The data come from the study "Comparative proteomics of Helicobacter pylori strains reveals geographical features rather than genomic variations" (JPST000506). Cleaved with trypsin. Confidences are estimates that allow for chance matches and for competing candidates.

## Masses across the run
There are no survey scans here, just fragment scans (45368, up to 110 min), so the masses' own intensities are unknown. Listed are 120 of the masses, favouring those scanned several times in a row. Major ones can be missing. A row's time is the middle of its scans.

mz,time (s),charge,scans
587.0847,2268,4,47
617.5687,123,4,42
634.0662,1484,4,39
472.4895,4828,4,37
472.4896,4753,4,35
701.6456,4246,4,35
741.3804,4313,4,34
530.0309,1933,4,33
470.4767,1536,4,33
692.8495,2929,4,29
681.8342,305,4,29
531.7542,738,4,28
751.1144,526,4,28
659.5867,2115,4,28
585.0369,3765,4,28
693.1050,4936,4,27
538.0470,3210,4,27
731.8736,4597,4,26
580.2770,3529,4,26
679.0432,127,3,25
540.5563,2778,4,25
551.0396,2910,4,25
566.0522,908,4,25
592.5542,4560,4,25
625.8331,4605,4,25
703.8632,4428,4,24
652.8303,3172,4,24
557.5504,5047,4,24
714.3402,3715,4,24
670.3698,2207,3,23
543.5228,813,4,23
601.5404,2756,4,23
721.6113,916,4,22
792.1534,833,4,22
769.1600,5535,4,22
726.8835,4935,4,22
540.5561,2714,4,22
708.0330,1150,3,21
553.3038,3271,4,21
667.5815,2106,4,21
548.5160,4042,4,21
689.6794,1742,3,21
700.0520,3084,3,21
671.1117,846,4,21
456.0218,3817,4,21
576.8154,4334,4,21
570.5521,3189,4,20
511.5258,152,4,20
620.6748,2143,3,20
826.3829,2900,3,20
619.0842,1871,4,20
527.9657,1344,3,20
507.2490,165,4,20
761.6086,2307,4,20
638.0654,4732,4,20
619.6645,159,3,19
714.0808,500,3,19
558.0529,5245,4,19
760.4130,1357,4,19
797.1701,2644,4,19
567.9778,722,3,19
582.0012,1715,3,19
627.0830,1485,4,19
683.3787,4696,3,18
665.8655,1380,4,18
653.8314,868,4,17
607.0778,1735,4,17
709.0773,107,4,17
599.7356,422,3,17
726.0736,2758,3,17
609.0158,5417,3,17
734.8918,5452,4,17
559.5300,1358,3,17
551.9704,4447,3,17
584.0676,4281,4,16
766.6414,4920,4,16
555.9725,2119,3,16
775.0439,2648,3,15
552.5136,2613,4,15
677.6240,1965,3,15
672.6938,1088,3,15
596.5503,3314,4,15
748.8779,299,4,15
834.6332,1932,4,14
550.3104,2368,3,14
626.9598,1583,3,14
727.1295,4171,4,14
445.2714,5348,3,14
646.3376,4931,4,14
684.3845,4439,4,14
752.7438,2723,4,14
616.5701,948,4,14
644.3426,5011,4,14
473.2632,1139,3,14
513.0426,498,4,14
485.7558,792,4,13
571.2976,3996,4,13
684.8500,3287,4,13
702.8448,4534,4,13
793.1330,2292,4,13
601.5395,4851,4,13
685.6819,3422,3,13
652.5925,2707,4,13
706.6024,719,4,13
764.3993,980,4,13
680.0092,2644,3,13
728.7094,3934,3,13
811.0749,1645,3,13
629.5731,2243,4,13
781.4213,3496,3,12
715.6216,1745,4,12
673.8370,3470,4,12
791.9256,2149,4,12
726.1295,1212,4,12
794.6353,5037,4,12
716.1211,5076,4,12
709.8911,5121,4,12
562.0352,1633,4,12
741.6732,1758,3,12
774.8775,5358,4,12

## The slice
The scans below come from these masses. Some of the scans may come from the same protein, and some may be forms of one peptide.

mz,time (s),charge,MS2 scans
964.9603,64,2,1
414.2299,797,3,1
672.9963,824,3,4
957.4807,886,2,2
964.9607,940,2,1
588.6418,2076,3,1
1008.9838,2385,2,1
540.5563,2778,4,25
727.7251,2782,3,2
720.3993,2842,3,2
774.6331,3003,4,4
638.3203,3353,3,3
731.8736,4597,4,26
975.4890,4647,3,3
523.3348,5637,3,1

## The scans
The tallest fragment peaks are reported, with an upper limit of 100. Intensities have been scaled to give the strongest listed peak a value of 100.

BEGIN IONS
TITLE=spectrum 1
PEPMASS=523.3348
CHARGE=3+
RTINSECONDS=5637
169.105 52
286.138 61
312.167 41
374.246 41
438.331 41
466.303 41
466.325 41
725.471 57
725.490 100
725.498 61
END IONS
Suggested sequence: LGDFILAIPALIALK
Match confidence: 0.60
Alternative assignments: n/a
Protein: Glycosyltransferase family 9 protein (HGK51_06140, A0ABD7CEE0), if the peptide is right
What each peak is:
ion	m/z
y7+	725.490
b3+	286.138
int FIL	374.246
int PALIA	466.303

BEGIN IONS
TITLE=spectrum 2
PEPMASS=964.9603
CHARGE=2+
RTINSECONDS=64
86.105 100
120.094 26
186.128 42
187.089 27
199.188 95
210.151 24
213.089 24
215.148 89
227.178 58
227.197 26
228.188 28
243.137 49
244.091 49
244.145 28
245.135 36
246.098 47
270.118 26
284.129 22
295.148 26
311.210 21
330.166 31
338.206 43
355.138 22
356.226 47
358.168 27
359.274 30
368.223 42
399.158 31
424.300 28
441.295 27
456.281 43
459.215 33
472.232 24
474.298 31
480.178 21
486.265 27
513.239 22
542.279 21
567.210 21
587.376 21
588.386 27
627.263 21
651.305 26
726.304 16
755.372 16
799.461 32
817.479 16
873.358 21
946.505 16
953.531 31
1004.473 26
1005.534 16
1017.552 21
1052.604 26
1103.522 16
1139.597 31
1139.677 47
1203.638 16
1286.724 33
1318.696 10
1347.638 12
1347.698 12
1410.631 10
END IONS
Suggested sequence: NMGEFFSVAM[Oxidation]PFVAPLR
Match confidence: 0.90
Alternative assignments: n/a
Protein: Polyamine aminopropyltransferase (speE, A0AAE7P6F9)
What each peak is:
ion	m/z
y4+	456.281
y7+	799.461
y8+	946.505
y9+	1017.552
y11+	1203.638
b2+	246.098
b6+	726.304
y3-NH3+	368.223
y9-CH4SO+	953.531
y10-CH4SO+	1052.604
y12-CH4SO+	1286.724

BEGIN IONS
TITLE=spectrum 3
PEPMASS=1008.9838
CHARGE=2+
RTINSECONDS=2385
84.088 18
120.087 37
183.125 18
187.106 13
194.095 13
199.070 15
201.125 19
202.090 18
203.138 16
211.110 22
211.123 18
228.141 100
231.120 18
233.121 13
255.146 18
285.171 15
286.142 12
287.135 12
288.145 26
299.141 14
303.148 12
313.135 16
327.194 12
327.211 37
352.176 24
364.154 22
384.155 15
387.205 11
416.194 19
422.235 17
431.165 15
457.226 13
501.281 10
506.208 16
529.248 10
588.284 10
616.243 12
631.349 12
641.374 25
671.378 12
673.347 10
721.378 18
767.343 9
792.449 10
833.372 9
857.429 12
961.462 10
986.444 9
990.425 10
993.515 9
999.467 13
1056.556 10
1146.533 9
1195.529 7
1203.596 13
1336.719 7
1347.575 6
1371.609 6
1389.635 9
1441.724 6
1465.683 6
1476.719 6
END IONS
Suggested sequence: VQVMGIDAGGTMTDTFFVK
Match confidence: 0.90
Alternative assignments: n/a
Protein: Hydantoinase/oxoprolinase family protein (RGC53_06750, A0AAW8XF78)
What each peak is:
ion	m/z
y5+	641.374
y7+	857.429
y10+	1146.533
y11+	1203.596
y13+	1389.635
b2+	228.141
b3+	327.211
y13-H2O+	1371.609
b2-NH3+	211.110
int GID	286.142
int AGGT	287.135
int VMG	288.145
int DTF	364.154

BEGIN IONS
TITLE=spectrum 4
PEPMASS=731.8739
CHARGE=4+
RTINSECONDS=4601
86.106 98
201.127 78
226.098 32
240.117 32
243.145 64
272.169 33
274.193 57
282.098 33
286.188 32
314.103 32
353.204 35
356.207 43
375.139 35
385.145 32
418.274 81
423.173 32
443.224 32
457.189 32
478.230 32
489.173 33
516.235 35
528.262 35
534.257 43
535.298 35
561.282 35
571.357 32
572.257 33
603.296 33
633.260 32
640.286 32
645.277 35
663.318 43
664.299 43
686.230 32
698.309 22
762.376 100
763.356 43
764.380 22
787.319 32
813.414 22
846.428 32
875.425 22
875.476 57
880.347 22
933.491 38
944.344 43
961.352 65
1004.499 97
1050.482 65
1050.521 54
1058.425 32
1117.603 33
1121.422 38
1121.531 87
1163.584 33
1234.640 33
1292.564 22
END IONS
Suggested sequence: KLDTLSYNDALIGDIEVMDDTAISLAK
Match confidence: 0.90
Alternative assignments: n/a
Protein: Uridylate kinase (pyrH, P56106)
What each peak is:
ion	m/z
y4+	418.274
y9+	933.491
y11+	1163.584
b5+	571.357
b5++	286.188
b9+	1050.521
b10+	1121.531
b10++	561.282
b11+	1234.640
y2-NH3+	201.127
Probable second peptide in the scan: QDMVDDQELLELVEMEVR (3+, m/z 731.01): y2+ 274.193, b3+ 375.139, y5+ 663.318, y6+ 762.376, y7+ 875.476, b8+ 961.352, y9+ 1117.603

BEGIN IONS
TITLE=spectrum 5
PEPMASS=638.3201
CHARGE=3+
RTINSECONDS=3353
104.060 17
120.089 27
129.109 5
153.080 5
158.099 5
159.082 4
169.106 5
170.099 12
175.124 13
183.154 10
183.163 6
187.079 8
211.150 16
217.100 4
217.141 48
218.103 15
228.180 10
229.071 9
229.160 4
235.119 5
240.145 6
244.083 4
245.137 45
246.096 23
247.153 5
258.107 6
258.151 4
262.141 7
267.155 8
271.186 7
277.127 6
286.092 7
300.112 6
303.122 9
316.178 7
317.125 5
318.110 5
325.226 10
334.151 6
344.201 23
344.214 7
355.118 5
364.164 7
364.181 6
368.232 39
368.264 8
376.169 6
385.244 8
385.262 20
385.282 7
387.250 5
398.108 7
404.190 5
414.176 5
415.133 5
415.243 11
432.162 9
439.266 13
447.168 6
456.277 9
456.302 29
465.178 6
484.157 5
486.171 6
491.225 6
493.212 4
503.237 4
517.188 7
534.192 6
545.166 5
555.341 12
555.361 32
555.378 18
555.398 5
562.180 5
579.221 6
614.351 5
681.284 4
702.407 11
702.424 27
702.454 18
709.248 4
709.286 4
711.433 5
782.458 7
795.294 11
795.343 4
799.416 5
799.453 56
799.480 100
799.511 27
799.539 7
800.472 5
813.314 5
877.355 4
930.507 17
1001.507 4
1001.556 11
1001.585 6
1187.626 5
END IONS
Suggested sequence: NMGEFFSVAMPFVAPLR
Match confidence: 0.99
Alternative assignments: n/a
Protein: Polyamine aminopropyltransferase (speE, A0AAE7P6F9)
What each peak is:
ion	m/z
y1+	175.124
y3+	385.262
y4+	456.302
y5+	555.361
y6+	702.424
y7+	799.480
y8+	930.507
y9+	1001.556
y11+	1187.626
b2+	246.096
b3+	303.122
b4+	432.162
b5+	579.221
b7+	813.314
y2-NH3+	271.186
y3-NH3+	368.232
y4-NH3+	439.266
y7-NH3+	782.458
b2-NH3+	229.071
b3-NH3+	286.092
b4-NH3+	415.133
b5-NH3+	562.180
b6-NH3+	709.248
b7-H2O+	795.294
a2+	218.103
int MGE	318.110
int PFV	344.201
int MPF	376.169
int MGEF	465.178
y7+ 13C	800.472

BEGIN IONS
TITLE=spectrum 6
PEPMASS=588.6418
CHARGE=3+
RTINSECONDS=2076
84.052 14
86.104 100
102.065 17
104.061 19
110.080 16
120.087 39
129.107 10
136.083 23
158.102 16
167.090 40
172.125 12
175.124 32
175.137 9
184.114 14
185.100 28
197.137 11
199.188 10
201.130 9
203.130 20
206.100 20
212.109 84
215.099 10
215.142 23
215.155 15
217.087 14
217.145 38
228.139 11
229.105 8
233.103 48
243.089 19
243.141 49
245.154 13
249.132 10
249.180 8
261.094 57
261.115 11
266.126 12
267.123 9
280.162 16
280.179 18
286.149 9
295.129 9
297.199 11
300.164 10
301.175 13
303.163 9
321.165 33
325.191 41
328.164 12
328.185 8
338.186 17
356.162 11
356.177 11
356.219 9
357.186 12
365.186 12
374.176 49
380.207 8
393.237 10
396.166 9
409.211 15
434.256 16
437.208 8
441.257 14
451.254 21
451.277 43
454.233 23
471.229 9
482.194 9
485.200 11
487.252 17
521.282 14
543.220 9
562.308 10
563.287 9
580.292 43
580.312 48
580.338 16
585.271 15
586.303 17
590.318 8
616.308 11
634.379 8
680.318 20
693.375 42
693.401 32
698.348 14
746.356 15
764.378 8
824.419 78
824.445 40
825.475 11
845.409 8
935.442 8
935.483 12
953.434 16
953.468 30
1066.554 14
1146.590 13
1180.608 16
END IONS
Suggested sequence: EMLIPNLEMLELYR
Match confidence: 0.99
Alternative assignments: n/a
Protein: HAD-IA family hydrolase (HGK51_02910, A0ABD7CCS7)
What each peak is:
ion	m/z
y1+	175.124
y2+	338.186
y3+	451.277
y4+	580.312
y5+	693.401
y6+	824.445
y7+	953.468
y8+	1066.554
y9+	1180.608
b2+	261.094
b3+	374.176
b4+	487.252
b6+	698.348
y2-NH3+	321.165
y3-NH3+	434.256
y4-H2O+	562.308
y4-NH3+	563.287
y7-H2O+	935.483
b2-H2O+	243.089
b3-H2O+	356.162
b6-H2O+	680.318
a2+	233.103
int IPN	325.191
int LEL	356.219
int PNLE	454.233
int PNLEM	585.271

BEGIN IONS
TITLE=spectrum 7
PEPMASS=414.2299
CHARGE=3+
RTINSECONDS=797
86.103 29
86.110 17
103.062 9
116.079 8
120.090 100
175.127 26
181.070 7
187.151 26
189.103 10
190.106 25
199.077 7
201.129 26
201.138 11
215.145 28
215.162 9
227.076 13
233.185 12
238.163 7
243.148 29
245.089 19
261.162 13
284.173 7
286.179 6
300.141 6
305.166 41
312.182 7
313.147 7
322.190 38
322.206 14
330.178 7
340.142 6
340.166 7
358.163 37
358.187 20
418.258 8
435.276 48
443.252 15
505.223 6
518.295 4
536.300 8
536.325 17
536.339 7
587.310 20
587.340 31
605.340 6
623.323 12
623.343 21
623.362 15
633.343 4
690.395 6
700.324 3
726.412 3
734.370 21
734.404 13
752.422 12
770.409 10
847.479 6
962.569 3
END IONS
Suggested sequence: LEDIFSTLFR
Match confidence: 0.90
Alternative assignments: n/a
Protein: Oligoendopeptidase F, plasmid (pepF1, A0AAD1DBB7)
What each peak is:
ion	m/z
y2+	322.190
y3+	435.276
y4+	536.325
y5+	623.362
y5++	312.182
b3+	358.163
y2-NH3+	305.166
y5-H2O+	605.340
y6-H2O+	752.422
a2+	215.145

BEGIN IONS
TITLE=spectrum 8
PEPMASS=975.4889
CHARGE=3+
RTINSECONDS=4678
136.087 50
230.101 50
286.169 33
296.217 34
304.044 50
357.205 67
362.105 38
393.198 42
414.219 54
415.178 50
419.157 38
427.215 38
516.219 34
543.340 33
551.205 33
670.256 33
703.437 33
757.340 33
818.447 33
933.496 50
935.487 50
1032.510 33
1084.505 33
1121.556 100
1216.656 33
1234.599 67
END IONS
Suggested sequence: KLDTLSYNDALIGDIEVMDDTAISLAK
Match confidence: 0.90
Alternative assignments: n/a
Protein: Uridylate kinase (pyrH, P56106)
What each peak is:
ion	m/z
y7+	703.437
y8+	818.447
y9+	933.496
b3+	357.205
b5++	286.169
b8+	935.487
b10+	1121.556
b11+	1234.599
b9-H2O+	1032.510
b11-H2O+	1216.656
int MDD	362.105
int GDIE	415.178

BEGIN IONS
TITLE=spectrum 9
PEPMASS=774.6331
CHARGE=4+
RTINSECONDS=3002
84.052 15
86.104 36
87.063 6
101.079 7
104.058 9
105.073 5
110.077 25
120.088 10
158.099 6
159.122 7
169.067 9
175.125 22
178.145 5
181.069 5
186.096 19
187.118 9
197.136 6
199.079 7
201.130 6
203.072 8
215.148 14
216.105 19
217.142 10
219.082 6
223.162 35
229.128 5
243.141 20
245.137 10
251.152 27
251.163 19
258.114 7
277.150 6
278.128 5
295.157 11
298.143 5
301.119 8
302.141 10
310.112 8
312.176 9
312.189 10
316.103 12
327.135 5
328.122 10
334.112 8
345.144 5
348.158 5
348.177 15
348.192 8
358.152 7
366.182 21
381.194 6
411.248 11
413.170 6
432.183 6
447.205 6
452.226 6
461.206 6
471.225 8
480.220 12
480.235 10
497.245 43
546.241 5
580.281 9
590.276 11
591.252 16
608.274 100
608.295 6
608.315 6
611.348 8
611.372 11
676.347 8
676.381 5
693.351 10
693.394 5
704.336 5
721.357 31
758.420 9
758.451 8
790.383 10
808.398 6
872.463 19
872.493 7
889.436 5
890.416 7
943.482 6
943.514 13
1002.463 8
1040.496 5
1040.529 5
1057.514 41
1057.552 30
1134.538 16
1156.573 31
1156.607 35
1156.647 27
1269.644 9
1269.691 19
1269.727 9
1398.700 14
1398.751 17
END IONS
Suggested sequence: HIDNQISQESVDSMIEIVNANFSLVHR
Match confidence: 0.99
Alternative assignments: n/a
Protein: Oligoendopeptidase F, plasmid (pepF1, A0AAD1DBB7)
What each peak is:
ion	m/z
y1+	175.125
y2+	312.176
y3+	411.248
y5+	611.372
y6+	758.420
y7+	872.463
y8+	943.514
y9+	1057.552
y10+	1156.607
y11+	1269.691
y12+	1398.751
b2+	251.152
b3+	366.182
b4+	480.220
b5+	608.274
b6+	721.357
b7+	808.398
y2-NH3+	295.157
y9-NH3+	1040.529
b3-H2O+	348.158
b5-H2O+	590.276
b5-NH3+	591.252
b6-NH3+	704.336
b7-H2O+	790.383
b10-H2O+	1134.538
a2+	223.162
a4+	452.226
a5+	580.281
int SQE-H2O	327.135
int DSM	334.112
int SQE	345.144
int FSL	348.192
int NANF	447.205
int SMIE	461.206
int IDNQ	471.225

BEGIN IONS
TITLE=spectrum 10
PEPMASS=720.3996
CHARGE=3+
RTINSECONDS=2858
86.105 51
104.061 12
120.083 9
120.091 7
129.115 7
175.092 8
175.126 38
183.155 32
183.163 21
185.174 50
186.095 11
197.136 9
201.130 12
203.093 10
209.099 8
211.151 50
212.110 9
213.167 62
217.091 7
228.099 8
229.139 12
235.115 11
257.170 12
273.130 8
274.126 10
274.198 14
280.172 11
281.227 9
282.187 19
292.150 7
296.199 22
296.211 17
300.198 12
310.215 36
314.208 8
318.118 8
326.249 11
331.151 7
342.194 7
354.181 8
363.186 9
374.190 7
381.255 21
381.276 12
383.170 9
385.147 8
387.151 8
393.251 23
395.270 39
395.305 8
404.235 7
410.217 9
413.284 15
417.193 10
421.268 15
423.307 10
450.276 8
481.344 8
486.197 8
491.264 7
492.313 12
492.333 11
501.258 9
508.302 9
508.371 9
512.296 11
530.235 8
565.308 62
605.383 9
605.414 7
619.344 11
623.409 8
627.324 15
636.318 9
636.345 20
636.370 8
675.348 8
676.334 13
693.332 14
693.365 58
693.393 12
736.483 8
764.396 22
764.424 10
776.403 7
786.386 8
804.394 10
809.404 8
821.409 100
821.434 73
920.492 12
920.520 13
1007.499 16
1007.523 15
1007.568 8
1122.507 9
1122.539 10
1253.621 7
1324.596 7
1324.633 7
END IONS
Suggested sequence: LVLSLPLVAMDSVGAGAGSFVR
Match confidence: 0.99
Alternative assignments: n/a
Protein: Hydantoinase/oxoprolinase family protein (RGC53_06750, A0AAW8XF78)
What each peak is:
ion	m/z
y3+	421.268
y4+	508.302
y5+	565.308
y6+	636.345
y7+	693.365
y8+	764.396
y9+	821.434
y10+	920.492
y11+	1007.523
y12+	1122.539
y13+	1253.621
y13++	627.324
y14+	1324.633
b2+	213.167
b3+	326.249
b4+	413.284
b6+	623.409
b7+	736.483
y2-NH3+	257.170
y3-NH3+	404.235
y4-NH3+	491.264
y6-NH3+	619.344
y7-H2O+	675.348
y7-NH3+	676.334
y8-NH3++	374.190
y9-NH3+	804.394
b4-H2O+	395.270
b6-H2O+	605.414
int LSL-H2O	296.199
int PLV	310.215
int LSL	314.208
int PLVA	381.255
int PLVAM	512.296
immonium F	120.083
immonium R	129.115

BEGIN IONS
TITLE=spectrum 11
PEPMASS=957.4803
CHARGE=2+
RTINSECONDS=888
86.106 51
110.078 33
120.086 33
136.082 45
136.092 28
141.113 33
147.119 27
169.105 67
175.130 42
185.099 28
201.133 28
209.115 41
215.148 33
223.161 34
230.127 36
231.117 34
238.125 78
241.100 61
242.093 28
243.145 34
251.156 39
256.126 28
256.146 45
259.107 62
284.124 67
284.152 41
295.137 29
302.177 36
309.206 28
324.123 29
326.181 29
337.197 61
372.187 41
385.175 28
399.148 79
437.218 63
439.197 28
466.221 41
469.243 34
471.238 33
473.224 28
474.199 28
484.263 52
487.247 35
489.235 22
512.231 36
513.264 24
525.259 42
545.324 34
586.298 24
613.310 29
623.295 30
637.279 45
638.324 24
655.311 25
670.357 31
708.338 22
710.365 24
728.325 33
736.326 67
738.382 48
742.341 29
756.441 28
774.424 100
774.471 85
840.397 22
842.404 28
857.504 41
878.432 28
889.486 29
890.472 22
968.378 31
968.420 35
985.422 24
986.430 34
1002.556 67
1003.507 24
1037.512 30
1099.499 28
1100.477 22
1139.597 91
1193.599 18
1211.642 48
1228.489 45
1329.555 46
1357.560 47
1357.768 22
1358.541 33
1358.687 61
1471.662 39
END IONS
Suggested sequence: DRSDYVYSIEELIALK
Match confidence: 0.90
Alternative assignments: n/a
Protein: DUF2156 domain-containing protein (EGM89_03175, A0AB74KM29)
What each peak is:
ion	m/z
b4+	474.199
b5+	637.279
b6+	736.326
b8+	986.430
b9+	1099.499
b11+	1357.560
b8-H2O+	968.420
a6+	708.338
b11+ 13C	1358.541

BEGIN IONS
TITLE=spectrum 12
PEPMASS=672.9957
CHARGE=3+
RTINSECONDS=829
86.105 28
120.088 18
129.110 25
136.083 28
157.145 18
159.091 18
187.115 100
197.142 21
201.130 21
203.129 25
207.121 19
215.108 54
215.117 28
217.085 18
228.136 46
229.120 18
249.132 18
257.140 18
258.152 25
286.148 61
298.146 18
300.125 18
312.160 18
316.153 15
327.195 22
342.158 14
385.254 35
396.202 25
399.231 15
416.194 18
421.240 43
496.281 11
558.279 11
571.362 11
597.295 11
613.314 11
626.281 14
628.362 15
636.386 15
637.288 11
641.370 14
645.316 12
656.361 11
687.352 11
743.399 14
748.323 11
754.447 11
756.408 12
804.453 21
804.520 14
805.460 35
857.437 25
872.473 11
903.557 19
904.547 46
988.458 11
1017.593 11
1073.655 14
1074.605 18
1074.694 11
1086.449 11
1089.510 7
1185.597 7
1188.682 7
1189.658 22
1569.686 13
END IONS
The same neutral mass as scan 3, at another charge, but 26 min earlier. Recurring here: that scan's b2+, y5+ and y7+.
Suggested sequence: VQVMGIDAGGTMTDTFFVK
Match confidence: 0.90
Alternative assignments: n/a
Protein: Hydantoinase/oxoprolinase family protein (RGC53_06750, A0AAW8XF78)
What each peak is:
ion	m/z
y5+	641.370
y6+	756.408
y7+	857.437
y8+	988.458
y9+	1089.510
y17+++	597.295
b2+	228.136
b3+	327.195
b6+	628.362
b7+	743.399
y11-H2O+	1185.597

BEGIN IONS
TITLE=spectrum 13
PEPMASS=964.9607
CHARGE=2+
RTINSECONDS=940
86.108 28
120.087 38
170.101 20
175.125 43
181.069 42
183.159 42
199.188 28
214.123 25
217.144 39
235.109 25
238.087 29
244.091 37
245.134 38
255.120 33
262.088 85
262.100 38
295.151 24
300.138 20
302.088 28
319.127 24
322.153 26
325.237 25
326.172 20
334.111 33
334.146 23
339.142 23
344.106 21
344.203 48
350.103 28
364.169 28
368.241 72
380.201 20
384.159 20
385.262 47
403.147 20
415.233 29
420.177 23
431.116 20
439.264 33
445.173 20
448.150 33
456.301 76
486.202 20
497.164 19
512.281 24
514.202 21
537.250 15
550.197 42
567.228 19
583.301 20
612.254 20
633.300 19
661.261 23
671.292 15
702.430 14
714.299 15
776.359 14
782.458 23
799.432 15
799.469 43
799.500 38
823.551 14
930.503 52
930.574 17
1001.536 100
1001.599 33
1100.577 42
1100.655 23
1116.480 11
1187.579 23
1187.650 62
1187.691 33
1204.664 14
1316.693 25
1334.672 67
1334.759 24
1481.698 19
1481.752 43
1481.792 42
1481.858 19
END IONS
Compared with scan 5, the neutral mass is about 15.97 Da heavier. Shared peaks include that scan's y1+, y3+, y4+, y6+, y7+, y8+, y9+ and y11+.
Suggested sequence: NM[Oxidation]GEFFSVAMPFVAPLR
Match confidence: 0.99
Alternative assignments: n/a
Protein: Polyamine aminopropyltransferase (speE, A0AAE7P6F9)
What each peak is:
ion	m/z
y1+	175.125
y3+	385.262
y4+	456.301
y6+	702.430
y7+	799.469
y8+	930.503
y9+	1001.536
y10+	1100.655
y11+	1187.650
y12+	1334.759
y13+	1481.792
b2+	262.088
b4+	448.150
y3-NH3+	368.241
y4-NH3+	439.264
y7-NH3+	782.458
y12-H2O+	1316.693
b3-NH3+	302.088
b4-NH3+	431.116
int AMP	300.138
int M[Oxidation]GE	334.111
int GEF	334.146
int PFV	344.203
int PFVA	415.233
int PFVAP	512.281

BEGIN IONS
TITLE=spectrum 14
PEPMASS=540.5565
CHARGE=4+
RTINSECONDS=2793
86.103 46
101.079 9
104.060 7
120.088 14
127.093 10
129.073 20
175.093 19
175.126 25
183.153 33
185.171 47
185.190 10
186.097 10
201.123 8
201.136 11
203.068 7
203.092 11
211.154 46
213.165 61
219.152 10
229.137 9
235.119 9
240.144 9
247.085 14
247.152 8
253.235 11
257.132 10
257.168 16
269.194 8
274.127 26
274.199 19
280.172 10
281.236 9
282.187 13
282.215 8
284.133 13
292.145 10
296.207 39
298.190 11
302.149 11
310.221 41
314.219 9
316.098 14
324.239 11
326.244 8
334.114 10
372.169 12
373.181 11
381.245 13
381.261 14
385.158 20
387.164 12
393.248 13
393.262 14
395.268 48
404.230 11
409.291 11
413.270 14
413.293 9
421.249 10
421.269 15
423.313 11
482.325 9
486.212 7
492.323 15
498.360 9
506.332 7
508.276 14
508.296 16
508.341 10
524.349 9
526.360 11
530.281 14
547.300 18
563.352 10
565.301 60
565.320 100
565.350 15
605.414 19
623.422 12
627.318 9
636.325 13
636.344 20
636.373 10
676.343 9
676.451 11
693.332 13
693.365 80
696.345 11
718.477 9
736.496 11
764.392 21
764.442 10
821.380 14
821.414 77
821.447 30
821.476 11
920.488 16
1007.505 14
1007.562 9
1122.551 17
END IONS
Same neutral mass as scan 10, at another charge. Shared peaks include scan 10's y5+, y6+, y7+, y8+, y10+, y11+, y12+ and y13++.
Suggested sequence: LVLSLPLVAMDSVGAGAGSFVR
Match confidence: 0.99
Alternative assignments: n/a
Protein: Hydantoinase/oxoprolinase family protein (RGC53_06750, A0AAW8XF78)
What each peak is:
ion	m/z
y1+	175.126
y3+	421.249
y4+	508.296
y5+	565.301
y6+	636.344
y7+	693.365
y8+	764.392
y9+	821.414
y10+	920.488
y11+	1007.505
y12+	1122.551
y13++	627.318
b2+	213.165
b3+	326.244
b4+	413.270
b5+	526.360
b6+	623.422
b7+	736.496
y2-NH3+	257.168
y3-NH3+	404.230
y5-H2O+	547.300
y7-NH3+	676.343
b4-H2O+	395.268
b5-H2O+	508.341
b6-H2O+	605.414
b7-H2O+	718.477
a2+	185.171
a5+	498.360
int VAM	302.149
int PLVA	381.245

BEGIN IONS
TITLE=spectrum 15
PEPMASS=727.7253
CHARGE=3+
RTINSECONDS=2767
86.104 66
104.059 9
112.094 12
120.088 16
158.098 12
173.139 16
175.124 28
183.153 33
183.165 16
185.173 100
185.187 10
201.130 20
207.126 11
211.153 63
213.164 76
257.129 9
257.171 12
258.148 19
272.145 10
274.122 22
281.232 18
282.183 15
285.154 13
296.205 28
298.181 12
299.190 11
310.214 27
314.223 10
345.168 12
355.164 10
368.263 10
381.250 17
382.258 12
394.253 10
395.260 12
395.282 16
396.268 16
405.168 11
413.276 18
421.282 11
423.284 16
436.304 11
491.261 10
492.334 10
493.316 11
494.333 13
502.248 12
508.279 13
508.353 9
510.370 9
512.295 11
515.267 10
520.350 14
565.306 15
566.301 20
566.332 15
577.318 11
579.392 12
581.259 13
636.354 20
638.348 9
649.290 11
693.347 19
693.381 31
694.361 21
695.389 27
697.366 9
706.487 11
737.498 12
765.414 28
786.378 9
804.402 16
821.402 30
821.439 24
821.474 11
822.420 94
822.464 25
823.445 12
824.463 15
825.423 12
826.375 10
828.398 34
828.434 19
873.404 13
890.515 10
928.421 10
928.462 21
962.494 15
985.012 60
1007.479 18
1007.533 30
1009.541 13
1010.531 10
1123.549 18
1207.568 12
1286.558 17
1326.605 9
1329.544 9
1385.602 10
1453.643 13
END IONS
Compared with scan 14, this peptide measures about 21.96 Da heavier. Shared peaks include scan 14's b2+, b4+, y1+, y5+, y6+ and y7+.
Suggested sequence: LVLSLPLVAMDSVGAGAGSFVR + a sodium ion in place of a proton (+21.982 Da) (site open)
Match confidence: 0.90
Alternative assignments: n/a
Protein: Hydantoinase/oxoprolinase family protein (RGC53_06750, A0AAW8XF78)
What each peak is:
ion	m/z
y1+	175.124
y4+	508.279
y5+	565.306
y6+	636.354
y7+	693.381
y9+	821.439
y11+	1007.533
y17++	828.398
y19++	928.462
y20++	985.012
b2+	213.164
b4+	413.276
y1-NH3+	158.098
y2-NH3+	257.171
y4-NH3+	491.261
y9-NH3+	804.402
y14-NH3+	1329.544
b4-H2O+	395.260
b5-H2O+	508.353
int GAGA	257.129
int VGAG	285.154
int SLP	298.181
int PLV	310.214
int PLVA	381.250
int PLVAM	512.295

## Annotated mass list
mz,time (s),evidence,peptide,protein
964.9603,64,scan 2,NMGEFFSVAM[Oxidation]PFVAPLR,speE
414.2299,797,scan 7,LEDIFSTLFR,pepF1
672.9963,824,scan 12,VQVMGIDAGGTMTDTFFVK,Hydantoinase/oxoprolinase family protein (A0AAW8XF78)
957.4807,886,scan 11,DRSDYVYSIEELIALK,DUF2156 domain-containing protein (A0AB74KM29)
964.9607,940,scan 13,NM[Oxidation]GEFFSVAMPFVAPLR,speE
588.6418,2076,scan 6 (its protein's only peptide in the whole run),EMLIPNLEMLELYR,HAD-IA family hydrolase (A0ABD7CCS7) (rests on one peptide)
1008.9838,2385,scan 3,VQVMGIDAGGTMTDTFFVK,Hydantoinase/oxoprolinase family protein (A0AAW8XF78)
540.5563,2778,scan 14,LVLSLPLVAMDSVGAGAGSFVR,Hydantoinase/oxoprolinase family protein (A0AAW8XF78)
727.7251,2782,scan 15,"LVLSLPLVAMDSVGAGAGSFVR and a sodium ion in place of a proton (+21.982 Da), position not fixed by the fragments",Hydantoinase/oxoprolinase family protein (A0AAW8XF78)
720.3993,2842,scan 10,LVLSLPLVAMDSVGAGAGSFVR,Hydantoinase/oxoprolinase family protein (A0AAW8XF78)
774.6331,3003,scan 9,HIDNQISQESVDSMIEIVNANFSLVHR,pepF1
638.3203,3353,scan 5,NMGEFFSVAMPFVAPLR,speE
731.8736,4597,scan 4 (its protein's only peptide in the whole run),KLDTLSYNDALIGDIEVMDDTAISLAK,pyrH (rests on one peptide)
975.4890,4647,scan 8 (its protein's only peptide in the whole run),KLDTLSYNDALIGDIEVMDDTAISLAK,pyrH (rests on one peptide)
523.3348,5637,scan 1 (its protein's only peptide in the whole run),LGDFILAIPALIALK (uncertain),"Glycosyltransferase family 9 protein (A0ABD7CEE0), if the peptide is right (rests on one peptide)"

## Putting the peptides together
- Scans 3, 10, 12, 14 and 15: 2 peptides of Hydantoinase/oxoprolinase family protein (RGC53_06750, A0AAW8XF78). These scans cover residues 6-24 and 331-352 of its 713 residues.
- Scans 7 and 9: 2 peptides of Oligoendopeptidase F, plasmid (pepF1, A0AAD1DBB7). These scans cover residues 239-265 and 426-435 of its 578 residues.